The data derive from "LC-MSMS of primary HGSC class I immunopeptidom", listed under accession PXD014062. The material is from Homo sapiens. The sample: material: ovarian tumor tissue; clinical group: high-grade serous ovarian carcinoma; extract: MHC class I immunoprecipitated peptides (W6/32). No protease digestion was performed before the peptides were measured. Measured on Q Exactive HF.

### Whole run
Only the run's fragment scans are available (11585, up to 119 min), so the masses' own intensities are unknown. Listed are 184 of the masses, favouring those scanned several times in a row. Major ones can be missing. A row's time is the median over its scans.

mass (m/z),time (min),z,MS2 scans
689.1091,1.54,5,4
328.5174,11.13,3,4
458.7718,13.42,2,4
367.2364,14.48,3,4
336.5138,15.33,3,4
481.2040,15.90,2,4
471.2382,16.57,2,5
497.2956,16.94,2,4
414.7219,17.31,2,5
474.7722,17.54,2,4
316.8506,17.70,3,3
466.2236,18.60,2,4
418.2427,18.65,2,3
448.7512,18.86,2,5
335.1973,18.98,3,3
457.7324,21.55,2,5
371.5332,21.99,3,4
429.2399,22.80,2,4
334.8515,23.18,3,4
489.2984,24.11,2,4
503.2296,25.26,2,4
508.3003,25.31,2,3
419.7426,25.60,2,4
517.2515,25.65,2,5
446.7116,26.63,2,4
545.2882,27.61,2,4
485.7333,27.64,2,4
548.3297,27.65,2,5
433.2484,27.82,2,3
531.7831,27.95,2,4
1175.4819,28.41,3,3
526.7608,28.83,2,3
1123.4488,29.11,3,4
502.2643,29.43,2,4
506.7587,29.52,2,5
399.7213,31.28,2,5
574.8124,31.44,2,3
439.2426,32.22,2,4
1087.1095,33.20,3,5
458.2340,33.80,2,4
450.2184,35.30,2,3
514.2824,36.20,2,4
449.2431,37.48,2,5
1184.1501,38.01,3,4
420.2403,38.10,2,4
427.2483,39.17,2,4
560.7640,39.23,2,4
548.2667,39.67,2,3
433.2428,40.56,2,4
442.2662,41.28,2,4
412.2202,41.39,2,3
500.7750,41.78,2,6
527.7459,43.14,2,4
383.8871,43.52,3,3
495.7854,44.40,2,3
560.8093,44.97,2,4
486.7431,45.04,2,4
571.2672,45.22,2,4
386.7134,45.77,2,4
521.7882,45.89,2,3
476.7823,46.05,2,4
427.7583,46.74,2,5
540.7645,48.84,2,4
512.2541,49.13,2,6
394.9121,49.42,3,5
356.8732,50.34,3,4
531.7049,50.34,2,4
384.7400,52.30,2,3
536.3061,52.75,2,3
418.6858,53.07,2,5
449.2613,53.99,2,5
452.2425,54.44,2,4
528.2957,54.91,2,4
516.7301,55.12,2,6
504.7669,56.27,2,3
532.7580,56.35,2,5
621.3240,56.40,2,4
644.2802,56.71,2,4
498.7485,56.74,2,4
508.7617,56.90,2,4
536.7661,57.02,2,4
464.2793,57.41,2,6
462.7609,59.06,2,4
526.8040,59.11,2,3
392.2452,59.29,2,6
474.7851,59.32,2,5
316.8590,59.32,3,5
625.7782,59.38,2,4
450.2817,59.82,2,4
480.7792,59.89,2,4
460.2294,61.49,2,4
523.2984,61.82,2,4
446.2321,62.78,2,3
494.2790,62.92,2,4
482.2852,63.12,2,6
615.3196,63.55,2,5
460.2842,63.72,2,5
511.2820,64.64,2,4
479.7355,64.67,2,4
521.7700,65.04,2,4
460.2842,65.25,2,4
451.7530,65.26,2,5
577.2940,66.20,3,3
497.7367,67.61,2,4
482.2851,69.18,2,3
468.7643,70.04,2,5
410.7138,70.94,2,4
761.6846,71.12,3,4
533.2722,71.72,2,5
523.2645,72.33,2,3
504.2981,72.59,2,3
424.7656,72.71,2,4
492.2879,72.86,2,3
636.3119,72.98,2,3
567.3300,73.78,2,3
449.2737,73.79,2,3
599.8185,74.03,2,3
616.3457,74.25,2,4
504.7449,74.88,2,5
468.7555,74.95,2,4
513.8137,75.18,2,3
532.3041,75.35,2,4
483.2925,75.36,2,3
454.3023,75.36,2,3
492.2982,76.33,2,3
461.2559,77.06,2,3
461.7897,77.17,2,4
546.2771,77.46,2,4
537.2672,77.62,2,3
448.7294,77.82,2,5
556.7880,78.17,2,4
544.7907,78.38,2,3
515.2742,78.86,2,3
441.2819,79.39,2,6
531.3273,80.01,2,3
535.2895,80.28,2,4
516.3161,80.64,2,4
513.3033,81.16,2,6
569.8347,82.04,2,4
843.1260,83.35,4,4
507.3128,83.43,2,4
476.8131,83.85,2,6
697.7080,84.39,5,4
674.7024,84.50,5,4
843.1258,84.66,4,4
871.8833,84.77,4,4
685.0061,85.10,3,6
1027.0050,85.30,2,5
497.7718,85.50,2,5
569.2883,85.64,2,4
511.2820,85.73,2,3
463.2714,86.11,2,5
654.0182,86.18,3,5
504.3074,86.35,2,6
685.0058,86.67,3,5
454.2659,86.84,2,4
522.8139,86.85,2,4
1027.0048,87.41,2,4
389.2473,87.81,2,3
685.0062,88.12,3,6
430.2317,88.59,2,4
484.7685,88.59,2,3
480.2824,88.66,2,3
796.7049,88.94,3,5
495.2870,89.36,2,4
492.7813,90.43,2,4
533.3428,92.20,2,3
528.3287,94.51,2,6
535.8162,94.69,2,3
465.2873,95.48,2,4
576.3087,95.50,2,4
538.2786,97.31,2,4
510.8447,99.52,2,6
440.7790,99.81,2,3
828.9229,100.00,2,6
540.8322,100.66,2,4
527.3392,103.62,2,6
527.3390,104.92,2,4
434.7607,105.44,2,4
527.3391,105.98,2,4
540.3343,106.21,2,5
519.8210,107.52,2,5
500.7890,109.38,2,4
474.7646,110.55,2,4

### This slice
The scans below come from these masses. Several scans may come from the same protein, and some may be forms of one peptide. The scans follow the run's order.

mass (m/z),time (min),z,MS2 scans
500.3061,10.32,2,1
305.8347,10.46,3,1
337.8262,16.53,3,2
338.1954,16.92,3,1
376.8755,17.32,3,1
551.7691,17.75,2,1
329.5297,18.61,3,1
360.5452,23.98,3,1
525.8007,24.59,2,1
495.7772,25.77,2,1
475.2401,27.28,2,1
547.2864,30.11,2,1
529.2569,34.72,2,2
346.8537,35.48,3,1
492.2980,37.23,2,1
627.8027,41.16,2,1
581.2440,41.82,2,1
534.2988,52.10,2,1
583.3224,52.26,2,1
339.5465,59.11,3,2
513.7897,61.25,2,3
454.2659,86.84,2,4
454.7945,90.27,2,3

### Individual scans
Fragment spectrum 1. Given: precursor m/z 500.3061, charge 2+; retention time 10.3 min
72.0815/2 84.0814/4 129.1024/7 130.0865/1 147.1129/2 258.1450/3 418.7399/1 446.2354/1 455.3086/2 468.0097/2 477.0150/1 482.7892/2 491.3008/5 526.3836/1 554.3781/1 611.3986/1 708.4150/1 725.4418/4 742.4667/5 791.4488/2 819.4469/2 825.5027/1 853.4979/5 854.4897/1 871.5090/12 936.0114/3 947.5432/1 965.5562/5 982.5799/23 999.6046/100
Peak labels: 999.6046 [precursor], 129.1024 [y1-H2O], 491.3008 [precursor-H2O²⁺], 853.4979 [b8], 84.0814 [immonium K-NH3], 725.4418 [b7], 258.1450 [y2-NH3], 147.1129 [y1], 72.0815 [immonium V], 455.3086 [b4], 554.3781 [b5], 825.5027 [a8], 418.7399 [b8-NH3²⁺], 446.2354 [y4], 611.3986 [b6], 130.0865 [y1-NH3], 708.4150 [b7-NH3], 526.3836 [a5]
Suggested sequence: RIGKVGNQK
Match probability: 90%
Also possible: none

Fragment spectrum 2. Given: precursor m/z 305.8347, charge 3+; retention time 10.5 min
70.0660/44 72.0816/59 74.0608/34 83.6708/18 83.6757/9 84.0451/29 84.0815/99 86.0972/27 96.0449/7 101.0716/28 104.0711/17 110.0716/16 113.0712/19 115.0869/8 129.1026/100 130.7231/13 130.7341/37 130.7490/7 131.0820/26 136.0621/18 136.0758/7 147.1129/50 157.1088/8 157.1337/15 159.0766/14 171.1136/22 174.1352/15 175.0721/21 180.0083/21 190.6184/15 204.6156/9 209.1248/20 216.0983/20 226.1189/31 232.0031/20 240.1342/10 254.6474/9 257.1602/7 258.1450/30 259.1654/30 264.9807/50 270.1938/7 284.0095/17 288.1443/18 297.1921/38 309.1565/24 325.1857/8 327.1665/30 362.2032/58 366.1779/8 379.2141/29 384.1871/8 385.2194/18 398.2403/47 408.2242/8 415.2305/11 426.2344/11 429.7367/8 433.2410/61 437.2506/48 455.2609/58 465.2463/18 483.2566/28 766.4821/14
Peak labels: 129.1026 [y1-H2O], 84.0815 [immonium K-NH3], 433.2410 [y4], 455.2609 [a6], 362.2032 [y3], 147.1129 [y1], 70.0660 [immonium P], 74.0608 [y1²⁺], 226.1189 [int GPA], 258.1450 [b3], 483.2566 [b6], 86.0972 [immonium L/I], 131.0820 [y2²⁺], 171.1136 [b2], 465.2463 [b6-H2O], 415.2305 [y4-H2O], 240.1342 [b3-H2O]
Suggested sequence: LGSGPAATNK
Match probability: 95%
Also possible: none

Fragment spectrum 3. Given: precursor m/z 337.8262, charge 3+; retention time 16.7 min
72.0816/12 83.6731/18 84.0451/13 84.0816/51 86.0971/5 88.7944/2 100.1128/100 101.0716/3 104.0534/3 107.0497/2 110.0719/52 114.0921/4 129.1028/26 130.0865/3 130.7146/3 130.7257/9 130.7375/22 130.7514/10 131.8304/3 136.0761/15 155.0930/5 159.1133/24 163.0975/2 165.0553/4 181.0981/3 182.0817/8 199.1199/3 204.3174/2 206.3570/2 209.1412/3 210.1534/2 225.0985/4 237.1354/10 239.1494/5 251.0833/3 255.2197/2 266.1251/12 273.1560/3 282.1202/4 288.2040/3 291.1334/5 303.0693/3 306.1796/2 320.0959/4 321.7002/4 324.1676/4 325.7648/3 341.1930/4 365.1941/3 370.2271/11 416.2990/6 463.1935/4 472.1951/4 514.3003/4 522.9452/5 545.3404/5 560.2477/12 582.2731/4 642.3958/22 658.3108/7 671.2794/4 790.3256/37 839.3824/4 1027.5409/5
Peak labels: none made
Suggested sequence: unassigned

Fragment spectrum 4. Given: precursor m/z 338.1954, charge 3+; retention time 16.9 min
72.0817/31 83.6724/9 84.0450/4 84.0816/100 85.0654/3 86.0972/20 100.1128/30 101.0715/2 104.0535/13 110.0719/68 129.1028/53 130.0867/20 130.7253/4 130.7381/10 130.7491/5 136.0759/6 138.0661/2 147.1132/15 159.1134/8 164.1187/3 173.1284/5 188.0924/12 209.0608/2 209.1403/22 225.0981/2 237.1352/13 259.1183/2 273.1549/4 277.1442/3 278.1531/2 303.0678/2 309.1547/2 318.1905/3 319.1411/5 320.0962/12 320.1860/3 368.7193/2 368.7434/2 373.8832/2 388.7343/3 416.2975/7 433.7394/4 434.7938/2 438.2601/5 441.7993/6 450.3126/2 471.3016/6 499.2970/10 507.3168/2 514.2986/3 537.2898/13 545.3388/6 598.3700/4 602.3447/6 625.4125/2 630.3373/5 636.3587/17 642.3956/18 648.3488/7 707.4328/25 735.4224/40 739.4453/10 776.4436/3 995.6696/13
Peak labels: 84.0816 [immonium K-NH3], 110.0719 [immonium H], 129.1028 [y1-H2O], 735.4224 [b7], 72.0817 [immonium V], 707.4328 [a7], 209.1403 [a2], 130.0867 [y1-NH3], 636.3587 [b6], 147.1132 [y1], 237.1352 [b2], 104.0535 [immonium M], 537.2898 [b5], 438.2601 [y8²⁺], 433.7394 [b8²⁺], 776.4436 [y7], 278.1531 [y2]
Suggested sequence: HVSGRVVMK
Match probability: 99%
Also possible: none

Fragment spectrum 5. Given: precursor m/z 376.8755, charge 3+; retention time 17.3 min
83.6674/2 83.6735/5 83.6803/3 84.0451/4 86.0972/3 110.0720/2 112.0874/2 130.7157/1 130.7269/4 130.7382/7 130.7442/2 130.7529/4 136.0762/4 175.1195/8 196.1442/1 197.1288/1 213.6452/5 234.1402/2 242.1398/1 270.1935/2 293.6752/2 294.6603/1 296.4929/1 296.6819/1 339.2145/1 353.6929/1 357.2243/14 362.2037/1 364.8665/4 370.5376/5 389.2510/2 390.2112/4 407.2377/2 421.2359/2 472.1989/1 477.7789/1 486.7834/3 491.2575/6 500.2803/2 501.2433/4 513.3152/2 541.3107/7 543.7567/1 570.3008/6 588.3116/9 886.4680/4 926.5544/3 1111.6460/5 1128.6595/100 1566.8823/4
Peak labels: 357.2243 [b3], 588.3116 [y5], 175.1195 [y1], 541.3107 [b5], 491.2575 [y4], 570.3008 [y5-H2O], 84.0451 [immonium Q-NH3], 390.2112 [y3], 86.0972 [immonium L/I], 513.3152 [a5], 112.0874 [immonium R-NH3], 270.1935 [b2], 339.2145 [b3-H2O], 294.6603 [y5²⁺]
Suggested sequence: RLSPSPTSQR
Match probability: 99%
Also possible: none

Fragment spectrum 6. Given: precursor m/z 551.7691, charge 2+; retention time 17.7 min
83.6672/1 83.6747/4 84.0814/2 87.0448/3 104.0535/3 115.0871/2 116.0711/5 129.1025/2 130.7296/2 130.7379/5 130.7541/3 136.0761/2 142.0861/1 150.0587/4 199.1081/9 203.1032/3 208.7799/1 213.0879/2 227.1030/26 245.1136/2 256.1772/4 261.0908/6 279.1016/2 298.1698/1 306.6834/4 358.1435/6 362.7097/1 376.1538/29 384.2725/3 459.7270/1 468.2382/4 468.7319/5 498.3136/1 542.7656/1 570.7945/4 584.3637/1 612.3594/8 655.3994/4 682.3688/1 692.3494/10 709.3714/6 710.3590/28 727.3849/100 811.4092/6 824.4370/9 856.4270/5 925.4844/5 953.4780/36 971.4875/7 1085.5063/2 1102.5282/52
Peak labels: 727.3849 [b6], 1102.5282 [precursor], 953.4780 [b8], 376.1538 [y3], 710.3590 [b6-NH3], 227.1030 [int PE], 824.4370 [b7], 199.1081 [int PE-CO], 612.3594 [b5], 709.3714 [b6-H2O], 261.0908 [y2-H2O], 358.1435 [y3-H2O], 468.7319 [b8-NH3²⁺], 925.4844 [a8], 150.0587 [y1], 468.2382 [b8-H2O²⁺], 306.6834 [b5²⁺], 256.1772 [b2], 104.0535 [immonium M], 384.2725 [b3], 84.0814 [immonium K-NH3], 279.1016 [y2], 213.0879 [int DP], 498.3136 [b4], 298.1698 [b5-NH3²⁺], 542.7656 [precursor-H2O²⁺], 584.3637 [a5]
Suggested sequence: RVKNNDPEM
Match probability: 99%
Also possible: none

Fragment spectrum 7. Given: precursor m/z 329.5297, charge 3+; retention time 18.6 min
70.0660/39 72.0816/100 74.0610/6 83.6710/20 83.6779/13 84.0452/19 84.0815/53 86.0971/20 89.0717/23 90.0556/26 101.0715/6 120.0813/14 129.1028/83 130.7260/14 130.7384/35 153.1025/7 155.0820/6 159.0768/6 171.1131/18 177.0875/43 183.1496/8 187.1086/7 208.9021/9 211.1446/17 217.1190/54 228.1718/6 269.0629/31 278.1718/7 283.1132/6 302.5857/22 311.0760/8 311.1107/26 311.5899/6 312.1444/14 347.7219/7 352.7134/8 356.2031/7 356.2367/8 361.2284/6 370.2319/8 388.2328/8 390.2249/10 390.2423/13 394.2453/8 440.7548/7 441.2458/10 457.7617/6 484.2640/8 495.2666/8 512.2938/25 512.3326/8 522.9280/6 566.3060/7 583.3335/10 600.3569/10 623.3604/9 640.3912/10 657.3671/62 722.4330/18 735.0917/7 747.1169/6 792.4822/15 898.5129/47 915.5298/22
Peak labels: 72.0816 [immonium V], 84.0815 [immonium K-NH3], 898.5129 [y8-NH3], 177.0875 [y2], 90.0556 [y1], 512.2938 [int QRQV], 915.5298 [y8], 84.0452 [immonium Q-NH3], 792.4822 [b7-H2O], 583.3335 [b5], 394.2453 [y7²⁺], 484.2640 [b4], 512.3326 [int RQVK], 356.2031 [b3], 440.7548 [b8-NH3²⁺], 566.3060 [b5-NH3], 159.0768 [y2-H2O], 101.0715 [immonium Q]
Suggested sequence: AQRQVKVSA
Match probability: 99%
Also possible: none

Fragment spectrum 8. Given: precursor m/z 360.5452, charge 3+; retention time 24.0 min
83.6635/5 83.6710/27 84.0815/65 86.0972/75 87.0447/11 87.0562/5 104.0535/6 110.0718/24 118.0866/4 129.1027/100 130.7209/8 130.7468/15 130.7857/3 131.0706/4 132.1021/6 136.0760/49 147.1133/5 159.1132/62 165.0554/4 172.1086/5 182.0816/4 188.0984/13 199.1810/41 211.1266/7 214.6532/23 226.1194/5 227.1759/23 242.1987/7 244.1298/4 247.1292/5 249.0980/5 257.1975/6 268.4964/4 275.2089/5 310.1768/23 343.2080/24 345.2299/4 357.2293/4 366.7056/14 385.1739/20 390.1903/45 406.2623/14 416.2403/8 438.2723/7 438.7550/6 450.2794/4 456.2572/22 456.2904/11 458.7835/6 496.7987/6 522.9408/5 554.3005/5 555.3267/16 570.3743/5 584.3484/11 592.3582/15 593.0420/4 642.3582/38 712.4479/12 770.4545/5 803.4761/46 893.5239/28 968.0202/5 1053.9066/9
Peak labels: 86.0972 [immonium L/I], 84.0815 [immonium K-NH3], 159.1132 [a2], 136.0760 [immonium Y], 642.3582 [b6], 893.5239 [y7], 343.2080 [b3], 310.1768 [y2], 456.2572 [int RIAD], 456.2904 [b4], 438.2723 [y3], 211.1266 [y3-NH3²⁺], 438.7550 [y7-NH3²⁺], 496.7987 [y8²⁺], 770.4545 [b7], 172.1086 [b3²⁺], 182.0816 [y1]
Suggested sequence: SVRIADKKY
Match probability: 99%
Also possible: none

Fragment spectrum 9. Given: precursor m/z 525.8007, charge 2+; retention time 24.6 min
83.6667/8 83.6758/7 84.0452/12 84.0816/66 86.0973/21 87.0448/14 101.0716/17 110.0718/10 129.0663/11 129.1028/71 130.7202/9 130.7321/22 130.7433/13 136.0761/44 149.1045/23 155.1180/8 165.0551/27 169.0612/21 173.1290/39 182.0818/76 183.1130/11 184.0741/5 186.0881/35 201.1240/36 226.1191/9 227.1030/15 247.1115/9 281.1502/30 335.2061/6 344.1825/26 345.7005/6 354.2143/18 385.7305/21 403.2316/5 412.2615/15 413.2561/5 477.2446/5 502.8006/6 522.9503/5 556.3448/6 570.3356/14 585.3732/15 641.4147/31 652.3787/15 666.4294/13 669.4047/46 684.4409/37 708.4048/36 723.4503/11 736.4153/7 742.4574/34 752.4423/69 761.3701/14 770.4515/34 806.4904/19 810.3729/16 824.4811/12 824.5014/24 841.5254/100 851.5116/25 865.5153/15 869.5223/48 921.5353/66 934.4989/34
Peak labels: 841.5254 [a8], 182.0818 [y1], 752.4423 [b7-H2O], 84.0816 [immonium K-NH3], 869.5223 [b8], 669.4047 [b6], 136.0761 [immonium Y], 186.0881 [b2], 742.4574 [a7], 770.4515 [b7], 641.4147 [a6], 281.1502 [y2], 851.5116 [b8-H2O], 169.0612 [b2-NH3], 385.7305 [b7²⁺], 101.0716 [immonium Q], 865.5153 [y7], 652.3787 [b6-NH3], 570.3356 [b5], 84.0452 [immonium Q-NH3], 335.2061 [b6²⁺]
Suggested sequence: GQKKQVTVY
Match probability: 99%
Also possible: none

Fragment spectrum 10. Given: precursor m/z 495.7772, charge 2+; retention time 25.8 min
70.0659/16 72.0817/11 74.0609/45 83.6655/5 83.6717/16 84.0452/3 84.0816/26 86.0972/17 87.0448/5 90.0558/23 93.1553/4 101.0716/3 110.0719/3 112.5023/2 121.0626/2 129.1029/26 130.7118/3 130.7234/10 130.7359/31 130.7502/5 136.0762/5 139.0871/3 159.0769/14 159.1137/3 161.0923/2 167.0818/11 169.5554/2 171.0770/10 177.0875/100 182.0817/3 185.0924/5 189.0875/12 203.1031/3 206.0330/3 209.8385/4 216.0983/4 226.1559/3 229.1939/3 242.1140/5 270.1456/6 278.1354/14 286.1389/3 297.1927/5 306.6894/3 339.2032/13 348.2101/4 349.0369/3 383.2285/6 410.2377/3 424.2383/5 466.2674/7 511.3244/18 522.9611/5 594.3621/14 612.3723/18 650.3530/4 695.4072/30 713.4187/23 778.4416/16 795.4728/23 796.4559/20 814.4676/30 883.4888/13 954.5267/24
Peak labels: 177.0875 [y2], 74.0609 [immonium T], 695.4072 [b7-H2O], 814.4676 [b8], 84.0816 [immonium K-NH3], 90.0558 [y1], 713.4187 [b7], 796.4559 [b8-H2O], 612.3723 [b6], 511.3244 [b5], 86.0972 [immonium L/I], 70.0659 [immonium P], 278.1354 [y3], 159.0769 [y2-H2O], 594.3621 [b6-H2O], 883.4888 [b9-H2O], 189.0875 [int TS], 171.0770 [int TS-H2O], 270.1456 [int PAT], 383.2285 [int PATL], 297.1927 [b3], 185.0924 [int TT-H2O], 348.2101 [b7-H2O²⁺], 306.6894 [b6²⁺], 226.1559 [b2], 203.1031 [int TT], 161.0923 [int TS-CO]
Suggested sequence: KPATLTTTSA
Match probability: 99%
Also possible: none

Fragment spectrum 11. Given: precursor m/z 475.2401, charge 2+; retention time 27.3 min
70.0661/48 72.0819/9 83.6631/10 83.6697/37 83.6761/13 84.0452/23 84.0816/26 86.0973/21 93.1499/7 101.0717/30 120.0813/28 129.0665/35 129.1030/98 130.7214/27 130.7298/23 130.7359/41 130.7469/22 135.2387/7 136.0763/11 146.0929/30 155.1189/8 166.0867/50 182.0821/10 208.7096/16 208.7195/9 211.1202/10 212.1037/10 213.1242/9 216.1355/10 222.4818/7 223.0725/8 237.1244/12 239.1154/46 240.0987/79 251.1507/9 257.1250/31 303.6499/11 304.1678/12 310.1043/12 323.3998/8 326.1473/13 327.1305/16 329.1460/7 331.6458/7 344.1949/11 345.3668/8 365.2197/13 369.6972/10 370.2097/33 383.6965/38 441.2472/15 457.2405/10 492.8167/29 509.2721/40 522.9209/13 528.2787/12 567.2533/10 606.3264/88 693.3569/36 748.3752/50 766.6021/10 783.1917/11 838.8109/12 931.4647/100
Peak labels: 606.3264 [y6], 240.0987 [b2-NH3], 166.0867 [y1], 70.0661 [immonium P], 239.1154 [b2-H2O], 509.2721 [y5], 383.6965 [b8-H2O²⁺], 693.3569 [y7], 370.2097 [int PGSK], 257.1250 [b2], 101.0717 [a1], 120.0813 [immonium F], 84.0816 [immonium K-NH3], 84.0452 [immonium Q-NH3], 327.1305 [b3-NH3], 441.2472 [int PGSKA], 326.1473 [b3-H2O], 365.2197 [y3], 237.1244 [y2], 344.1949 [int GSKA], 567.2533 [b6-H2O], 329.1460 [int SPGS]
Suggested sequence: QQSPGSKAF
Match probability: 99%
Also possible: none

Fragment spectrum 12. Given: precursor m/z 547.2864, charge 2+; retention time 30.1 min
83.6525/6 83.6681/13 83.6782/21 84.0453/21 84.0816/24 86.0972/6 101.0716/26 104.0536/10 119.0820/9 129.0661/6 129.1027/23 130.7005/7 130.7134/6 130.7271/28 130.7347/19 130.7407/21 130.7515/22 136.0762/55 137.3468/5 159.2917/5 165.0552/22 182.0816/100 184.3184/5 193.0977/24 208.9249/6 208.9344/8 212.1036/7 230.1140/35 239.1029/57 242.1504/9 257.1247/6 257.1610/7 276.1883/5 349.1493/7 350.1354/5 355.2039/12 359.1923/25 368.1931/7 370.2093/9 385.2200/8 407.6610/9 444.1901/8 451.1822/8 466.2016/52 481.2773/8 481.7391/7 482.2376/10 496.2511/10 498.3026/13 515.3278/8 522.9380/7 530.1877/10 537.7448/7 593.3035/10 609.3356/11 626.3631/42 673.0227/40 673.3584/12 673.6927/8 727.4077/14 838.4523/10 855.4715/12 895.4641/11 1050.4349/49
Peak labels: 182.0816 [y1], 239.1029 [y2], 136.0762 [immonium Y], 626.3631 [b5], 101.0716 [immonium Q], 84.0816 [immonium K-NH3], 84.0453 [immonium Q-NH3], 727.4077 [b6], 498.3026 [b4], 355.2039 [b6-H2O²⁺], 855.4715 [b7], 895.4641 [b8-NH3], 609.3356 [b5-NH3], 370.2093 [int QQL], 451.1822 [y4-NH3], 481.2773 [b4-NH3], 385.2200 [b3], 368.1931 [b3-NH3], 257.1610 [b2], 349.1493 [y3-H2O], 86.0972 [immonium L/I], 350.1354 [y3-NH3]
Suggested sequence: KQQLQTQGY
Match probability: 99%
Also possible: none

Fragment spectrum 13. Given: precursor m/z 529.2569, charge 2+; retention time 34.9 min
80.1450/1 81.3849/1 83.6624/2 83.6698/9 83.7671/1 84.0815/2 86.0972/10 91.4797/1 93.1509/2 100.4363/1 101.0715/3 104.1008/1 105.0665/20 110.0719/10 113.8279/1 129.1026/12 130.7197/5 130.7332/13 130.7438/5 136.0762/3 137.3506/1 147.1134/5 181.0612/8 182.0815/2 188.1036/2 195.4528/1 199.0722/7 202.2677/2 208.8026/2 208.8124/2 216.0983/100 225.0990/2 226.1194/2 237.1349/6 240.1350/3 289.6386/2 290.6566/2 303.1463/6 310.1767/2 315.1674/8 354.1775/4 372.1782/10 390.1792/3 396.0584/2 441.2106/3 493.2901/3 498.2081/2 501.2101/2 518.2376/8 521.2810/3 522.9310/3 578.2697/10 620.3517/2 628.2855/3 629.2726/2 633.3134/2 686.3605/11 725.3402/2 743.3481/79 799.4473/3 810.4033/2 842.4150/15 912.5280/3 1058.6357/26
Peak labels: 216.0983 [b2], 743.3481 [y6], 842.4150 [y7], 372.1782 [y6²⁺], 110.0719 [immonium H], 578.2697 [int PQQSH], 518.2376 [y4], 315.1674 [b3], 199.0722 [b2-NH3], 303.1463 [y2], 354.1775 [int PQQ], 390.1792 [y3], 441.2106 [int PQQS], 628.2855 [y5-H2O], 101.0715 [immonium Q], 226.1194 [int PQ], 629.2726 [y5-NH3], 225.0990 [int SH], 725.3402 [y6-H2O], 501.2101 [y4-NH3], 188.1036 [a2]
Suggested sequence: SQVPQQSHF
Match probability: 99%
Also possible: none

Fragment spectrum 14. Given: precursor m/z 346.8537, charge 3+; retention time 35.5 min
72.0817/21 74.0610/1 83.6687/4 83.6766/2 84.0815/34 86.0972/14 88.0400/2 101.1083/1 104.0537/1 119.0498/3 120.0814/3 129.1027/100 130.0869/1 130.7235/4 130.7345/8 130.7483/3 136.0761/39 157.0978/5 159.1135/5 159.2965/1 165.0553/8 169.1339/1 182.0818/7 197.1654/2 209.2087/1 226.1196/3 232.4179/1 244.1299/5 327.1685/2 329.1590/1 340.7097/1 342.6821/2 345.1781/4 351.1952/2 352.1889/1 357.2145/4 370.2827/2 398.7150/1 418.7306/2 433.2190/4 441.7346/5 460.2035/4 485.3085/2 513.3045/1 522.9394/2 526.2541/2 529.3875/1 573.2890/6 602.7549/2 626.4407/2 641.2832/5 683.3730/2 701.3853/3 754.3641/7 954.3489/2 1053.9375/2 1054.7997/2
Peak labels: 129.1027 [a2], 136.0761 [immonium Y], 84.0815 [immonium K-NH3], 72.0817 [immonium V], 86.0972 [immonium L/I], 754.3641 [y6], 182.0818 [y1], 157.0978 [b2], 441.7346 [y7²⁺], 244.1299 [int DK], 641.2832 [y5], 460.2035 [int DKTD], 357.2145 [int KID], 433.2190 [y7-NH3²⁺], 345.1781 [int DKT], 526.2541 [y4], 327.1685 [int DKT-H2O], 88.0400 [immonium D], 485.3085 [a5], 101.1083 [immonium K], 513.3045 [b5], 74.0610 [immonium T]
Suggested sequence: GVKIDKTDY
Match probability: 99%
Also possible: none

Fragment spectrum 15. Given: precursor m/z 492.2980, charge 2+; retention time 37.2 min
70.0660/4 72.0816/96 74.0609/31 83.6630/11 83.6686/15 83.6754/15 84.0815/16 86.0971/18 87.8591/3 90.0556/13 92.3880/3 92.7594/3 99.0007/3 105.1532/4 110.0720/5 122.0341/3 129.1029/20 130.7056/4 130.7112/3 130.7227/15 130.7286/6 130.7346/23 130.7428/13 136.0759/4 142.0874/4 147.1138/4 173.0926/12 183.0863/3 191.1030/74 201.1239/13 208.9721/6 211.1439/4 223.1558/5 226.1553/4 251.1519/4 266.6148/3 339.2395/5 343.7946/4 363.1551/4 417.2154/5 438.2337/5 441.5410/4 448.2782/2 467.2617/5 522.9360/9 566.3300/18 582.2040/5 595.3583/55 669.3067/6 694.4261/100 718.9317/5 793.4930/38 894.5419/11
Peak labels: 694.4261 [b7], 72.0816 [immonium V], 191.1030 [y2], 595.3583 [b6], 793.4930 [b8], 74.0609 [immonium T], 86.0971 [immonium L/I], 566.3300 [int PIAGQV], 84.0815 [immonium K-NH3], 201.1239 [int VT], 90.0556 [y1], 173.0926 [y2-H2O], 894.5419 [b9], 467.2617 [int PIAGQ], 339.2395 [b3], 70.0660 [immonium P], 226.1553 [b2], 211.1439 [int PI]
Suggested sequence: KPIAGQVVTA
Match probability: 99%
Also possible: none

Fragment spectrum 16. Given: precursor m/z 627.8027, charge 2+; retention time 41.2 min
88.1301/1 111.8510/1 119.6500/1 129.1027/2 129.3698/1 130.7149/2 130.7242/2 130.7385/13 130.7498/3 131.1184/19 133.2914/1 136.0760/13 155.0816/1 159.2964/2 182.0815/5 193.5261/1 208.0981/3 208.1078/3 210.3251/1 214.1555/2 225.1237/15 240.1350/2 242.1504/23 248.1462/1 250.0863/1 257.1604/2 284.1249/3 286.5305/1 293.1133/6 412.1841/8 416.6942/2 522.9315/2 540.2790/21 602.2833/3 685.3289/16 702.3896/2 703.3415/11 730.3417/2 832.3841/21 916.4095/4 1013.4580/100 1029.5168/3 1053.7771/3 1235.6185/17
Peak labels: 1013.4580 [y8], 242.1504 [b2], 540.2790 [int PGEQK], 225.1237 [b2-NH3], 136.0760 [immonium Y], 703.3415 [int PGEQKY], 412.1841 [int QPGE], 293.1133 [y2-H2O], 182.0815 [y1], 916.4095 [y7], 602.2833 [y4], 284.1249 [int PGE], 730.3417 [y5], 214.1555 [a2], 257.1604 [int QK], 155.0816 [int PG]
Suggested sequence: IQPGEQKYEY
Match probability: 99%
Also possible: none

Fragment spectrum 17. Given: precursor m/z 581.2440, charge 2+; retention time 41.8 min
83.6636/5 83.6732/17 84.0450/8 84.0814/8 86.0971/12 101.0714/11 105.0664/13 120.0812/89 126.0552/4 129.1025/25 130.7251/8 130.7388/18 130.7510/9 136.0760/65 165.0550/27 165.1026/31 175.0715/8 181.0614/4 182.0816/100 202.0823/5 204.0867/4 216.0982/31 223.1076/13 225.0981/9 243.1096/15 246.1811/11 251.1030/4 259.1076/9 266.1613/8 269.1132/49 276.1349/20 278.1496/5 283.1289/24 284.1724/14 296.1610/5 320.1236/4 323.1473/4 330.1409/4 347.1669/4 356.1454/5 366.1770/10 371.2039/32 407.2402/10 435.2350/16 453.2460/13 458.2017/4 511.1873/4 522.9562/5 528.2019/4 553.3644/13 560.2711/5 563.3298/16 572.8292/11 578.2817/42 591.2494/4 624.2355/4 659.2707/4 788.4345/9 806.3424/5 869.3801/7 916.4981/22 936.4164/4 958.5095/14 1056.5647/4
Peak labels: 182.0816 [y1], 120.0812 [immonium F], 136.0760 [immonium Y], 269.1132 [y2], 216.0982 [b2], 101.0714 [immonium Q], 84.0450 [immonium Q-NH3], 806.3424 [b7], 356.1454 [y3], 659.2707 [b6], 330.1409 [b3], 251.1030 [y2-H2O], 528.2019 [b5-NH3], 458.2017 [b4]
Suggested sequence: SQNQSNFSSY
Match probability: 99%
Also possible: none

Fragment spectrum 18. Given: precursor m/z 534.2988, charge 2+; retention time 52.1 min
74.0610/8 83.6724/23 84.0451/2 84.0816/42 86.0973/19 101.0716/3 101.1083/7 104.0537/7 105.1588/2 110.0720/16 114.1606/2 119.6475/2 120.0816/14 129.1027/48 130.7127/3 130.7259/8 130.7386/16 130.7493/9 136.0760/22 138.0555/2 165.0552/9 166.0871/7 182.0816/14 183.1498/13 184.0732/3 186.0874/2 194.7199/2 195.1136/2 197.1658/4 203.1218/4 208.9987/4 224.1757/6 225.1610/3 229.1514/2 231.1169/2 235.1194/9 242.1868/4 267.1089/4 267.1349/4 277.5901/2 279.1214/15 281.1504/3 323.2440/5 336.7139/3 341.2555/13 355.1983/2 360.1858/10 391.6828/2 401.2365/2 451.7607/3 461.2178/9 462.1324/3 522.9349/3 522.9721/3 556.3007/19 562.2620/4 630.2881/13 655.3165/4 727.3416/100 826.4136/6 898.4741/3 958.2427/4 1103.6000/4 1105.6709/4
Peak labels: 727.3416 [y6], 84.0816 [immonium K-NH3], 86.0973 [immonium L/I], 110.0720 [immonium H], 120.0816 [immonium F], 630.2881 [y5], 341.2555 [b3], 461.2178 [int PPHE], 74.0610 [immonium T], 166.0871 [y1], 101.1083 [a1], 224.1757 [b2-H2O], 826.4136 [y7], 323.2440 [b3-H2O], 267.1349 [y2], 562.2620 [int PPHET], 242.1868 [b2], 336.7139 [b6²⁺], 225.1610 [b2-NH3], 451.7607 [b8²⁺], 84.0451 [immonium E-H2O], 401.2365 [b7²⁺]
Suggested sequence: KLVPPHETF
Match probability: 99%
Also possible: none

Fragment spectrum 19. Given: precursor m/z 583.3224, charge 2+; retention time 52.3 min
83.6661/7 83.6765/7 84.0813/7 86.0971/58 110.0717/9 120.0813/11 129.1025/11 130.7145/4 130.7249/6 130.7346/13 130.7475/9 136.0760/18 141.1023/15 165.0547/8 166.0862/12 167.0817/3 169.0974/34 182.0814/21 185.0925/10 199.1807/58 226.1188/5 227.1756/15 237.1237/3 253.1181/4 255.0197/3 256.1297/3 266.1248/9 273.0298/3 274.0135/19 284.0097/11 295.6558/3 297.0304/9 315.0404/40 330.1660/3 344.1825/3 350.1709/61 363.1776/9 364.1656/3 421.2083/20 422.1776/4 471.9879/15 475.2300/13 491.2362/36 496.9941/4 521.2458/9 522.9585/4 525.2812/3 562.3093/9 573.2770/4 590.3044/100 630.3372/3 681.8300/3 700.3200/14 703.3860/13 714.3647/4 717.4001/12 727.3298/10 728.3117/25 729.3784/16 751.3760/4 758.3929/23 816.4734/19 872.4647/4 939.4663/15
Peak labels: 590.3044 [int PQHQV], 350.1709 [y3], 199.1807 [a2], 86.0971 [immonium L/I], 491.2362 [int PQHQ], 182.0814 [y1], 816.4734 [b7], 136.0760 [immonium Y], 227.1756 [b2], 939.4663 [y8], 717.4001 [b6], 363.1776 [int PQH], 110.0717 [immonium H], 253.1181 [y2]
Suggested sequence: LLPQHQVPAY
Match probability: 99%
Also possible: none

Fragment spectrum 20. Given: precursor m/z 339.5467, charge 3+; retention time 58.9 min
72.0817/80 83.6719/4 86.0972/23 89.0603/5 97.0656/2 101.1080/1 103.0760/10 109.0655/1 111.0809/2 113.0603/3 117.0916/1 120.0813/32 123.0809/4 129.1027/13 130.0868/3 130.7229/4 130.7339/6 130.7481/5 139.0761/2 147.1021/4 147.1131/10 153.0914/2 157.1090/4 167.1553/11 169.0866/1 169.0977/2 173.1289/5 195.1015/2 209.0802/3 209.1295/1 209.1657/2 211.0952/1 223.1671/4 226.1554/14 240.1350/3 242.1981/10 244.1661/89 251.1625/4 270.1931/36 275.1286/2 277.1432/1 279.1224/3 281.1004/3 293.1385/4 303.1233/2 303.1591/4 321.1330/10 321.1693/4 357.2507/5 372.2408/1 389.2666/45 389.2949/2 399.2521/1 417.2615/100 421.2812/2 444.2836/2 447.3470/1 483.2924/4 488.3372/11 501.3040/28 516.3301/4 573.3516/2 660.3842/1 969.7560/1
Peak labels: 417.2615 [b3], 244.1661 [y2], 72.0817 [immonium V], 389.2666 [a3], 270.1931 [b2], 120.0813 [immonium F], 501.3040 [y5], 86.0972 [immonium L/I], 226.1554 [y2-H2O], 129.1027 [y1-H2O], 488.3372 [a4], 242.1981 [a2], 147.1131 [y1], 357.2507 [y3], 516.3301 [b4], 483.2924 [y5-H2O], 130.0868 [y1-NH3], 444.2836 [y4], 573.3516 [b5], 399.2521 [b3-H2O], 101.1080 [immonium K], 660.3842 [b6]
Suggested sequence: RLFVGSIPK
Match probability: 99%
Also possible: none

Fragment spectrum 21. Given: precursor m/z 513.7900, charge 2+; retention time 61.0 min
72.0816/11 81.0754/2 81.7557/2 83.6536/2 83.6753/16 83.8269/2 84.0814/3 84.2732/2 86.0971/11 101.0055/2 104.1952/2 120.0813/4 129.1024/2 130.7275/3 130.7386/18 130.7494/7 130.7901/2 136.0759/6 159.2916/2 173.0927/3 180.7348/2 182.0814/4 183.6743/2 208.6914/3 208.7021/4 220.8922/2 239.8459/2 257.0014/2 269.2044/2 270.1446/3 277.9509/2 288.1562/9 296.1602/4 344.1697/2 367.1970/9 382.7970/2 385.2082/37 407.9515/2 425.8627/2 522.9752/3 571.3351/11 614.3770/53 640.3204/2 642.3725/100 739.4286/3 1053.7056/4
Peak labels: 642.3725 [b6], 614.3770 [a6], 385.2082 [y4], 86.0971 [immonium L/I], 571.3351 [b5], 288.1562 [y3], 367.1970 [y4-H2O], 296.1602 [int PPT], 120.0813 [immonium F], 739.4286 [b7], 270.1446 [y3-H2O], 173.0927 [y2-H2O]
Suggested sequence: RLFPGAPPTA
Match probability: 90%
Also possible: none

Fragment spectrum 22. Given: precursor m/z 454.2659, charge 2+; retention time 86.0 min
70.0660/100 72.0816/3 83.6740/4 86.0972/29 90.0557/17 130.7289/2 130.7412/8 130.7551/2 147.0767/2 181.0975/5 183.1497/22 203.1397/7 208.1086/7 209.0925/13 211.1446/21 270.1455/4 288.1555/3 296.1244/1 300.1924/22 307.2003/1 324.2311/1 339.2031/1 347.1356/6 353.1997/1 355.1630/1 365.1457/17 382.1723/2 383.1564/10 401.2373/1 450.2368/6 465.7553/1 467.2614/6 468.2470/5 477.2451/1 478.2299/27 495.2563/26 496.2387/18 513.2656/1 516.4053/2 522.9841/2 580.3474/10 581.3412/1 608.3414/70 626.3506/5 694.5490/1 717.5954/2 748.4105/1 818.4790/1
Peak labels: 70.0660 [immonium P], 608.3414 [b6], 86.0972 [immonium L/I], 183.1497 [a2], 300.1924 [y3], 211.1446 [b2], 90.0557 [y1], 580.3474 [a6], 203.1397 [y2], 270.1455 [int APT], 818.4790 [b8], 401.2373 [y4], 339.2031 [b3]
Suggested sequence: PLQAPTPLA
Match probability: 99%
Also possible: none

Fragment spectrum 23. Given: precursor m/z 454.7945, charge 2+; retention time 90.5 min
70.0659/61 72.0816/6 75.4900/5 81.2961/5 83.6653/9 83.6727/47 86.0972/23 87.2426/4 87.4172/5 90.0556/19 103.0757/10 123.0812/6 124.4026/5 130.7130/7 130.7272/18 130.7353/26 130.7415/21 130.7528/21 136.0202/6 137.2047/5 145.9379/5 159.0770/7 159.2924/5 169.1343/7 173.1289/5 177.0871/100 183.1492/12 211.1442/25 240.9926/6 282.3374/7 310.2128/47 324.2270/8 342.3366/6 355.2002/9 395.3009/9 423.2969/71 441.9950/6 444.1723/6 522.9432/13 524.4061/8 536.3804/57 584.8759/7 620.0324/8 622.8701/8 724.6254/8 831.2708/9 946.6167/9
Peak labels: 177.0871 [y2], 423.2969 [b4], 70.0659 [immonium P], 536.3804 [b5], 310.2128 [int PIV], 211.1442 [b2], 86.0972 [immonium L/I], 90.0556 [y1], 183.1492 [a2], 395.3009 [a4], 355.2002 [y4-H2O], 324.2270 [b3], 159.0770 [y2-H2O], 72.0816 [immonium V]
Suggested sequence: IPIVLPVSA
Match probability: 99%
Also possible: none

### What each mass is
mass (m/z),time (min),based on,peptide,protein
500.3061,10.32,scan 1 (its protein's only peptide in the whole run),RIGKVGNQK,PSMD7 (rests on one peptide)
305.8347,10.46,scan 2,LGSGPAATNK,PTK7
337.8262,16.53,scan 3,unknown,-
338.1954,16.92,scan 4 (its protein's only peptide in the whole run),HVSGRVVMK,AP2M1 (rests on one peptide)
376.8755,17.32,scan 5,RLSPSPTSQR,LMNA
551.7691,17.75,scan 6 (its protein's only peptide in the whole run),RVKNNDPEM,LMOD1 (rests on one peptide)
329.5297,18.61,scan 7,AQRQVKVSA,PTK7
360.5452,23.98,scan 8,SVRIADKKY,BST2
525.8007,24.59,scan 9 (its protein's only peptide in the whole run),GQKKQVTVY,ERCC6 (rests on one peptide)
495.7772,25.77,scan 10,KPATLTTTSA,ZNF207
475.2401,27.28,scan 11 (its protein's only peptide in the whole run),QQSPGSKAF,NECAB3 (rests on one peptide)
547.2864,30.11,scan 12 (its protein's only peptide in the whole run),KQQLQTQGY,RPGRIP1L (rests on one peptide)
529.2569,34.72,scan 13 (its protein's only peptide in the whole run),SQVPQQSHF,TTF2 (rests on one peptide)
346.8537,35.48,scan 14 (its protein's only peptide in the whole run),GVKIDKTDY,ARHGDIA (rests on one peptide)
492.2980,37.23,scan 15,KPIAGQVVTA,PXN (or a close relative)
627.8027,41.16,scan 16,IQPGEQKYEY,EIF4G1
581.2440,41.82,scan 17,SQNQSNFSSY,TJP1
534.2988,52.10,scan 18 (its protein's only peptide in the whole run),KLVPPHETF,SUSD3 (rests on one peptide)
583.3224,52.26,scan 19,LLPQHQVPAY,JUND
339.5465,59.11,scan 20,RLFVGSIPK,HNRNPR (or a close relative)
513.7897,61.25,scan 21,RLFPGAPPTA,JUND
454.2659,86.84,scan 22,PLQAPTPLA,EIF4G1
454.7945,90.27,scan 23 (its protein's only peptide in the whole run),IPIVLPVSA,PAPSS2 (rests on one peptide)

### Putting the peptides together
- Scans 2 and 7: 2 peptides of Inactive tyrosine-protein kinase 7 (PTK7, Q13308). These scans cover residues 772-781 and 940-948 of its 1070 residues.
- Scans 16 and 22: 2 peptides of Eukaryotic translation initiation factor 4 gamma 1 (EIF4G1, Q04637). These scans cover residues 344-352 and 587-596 of its 1599 residues.
- Scans 19 and 21: 2 peptides of Transcription factor JunD (JUND, P17535). These scans cover residues 30-39 and 338-347 of its 347 residues.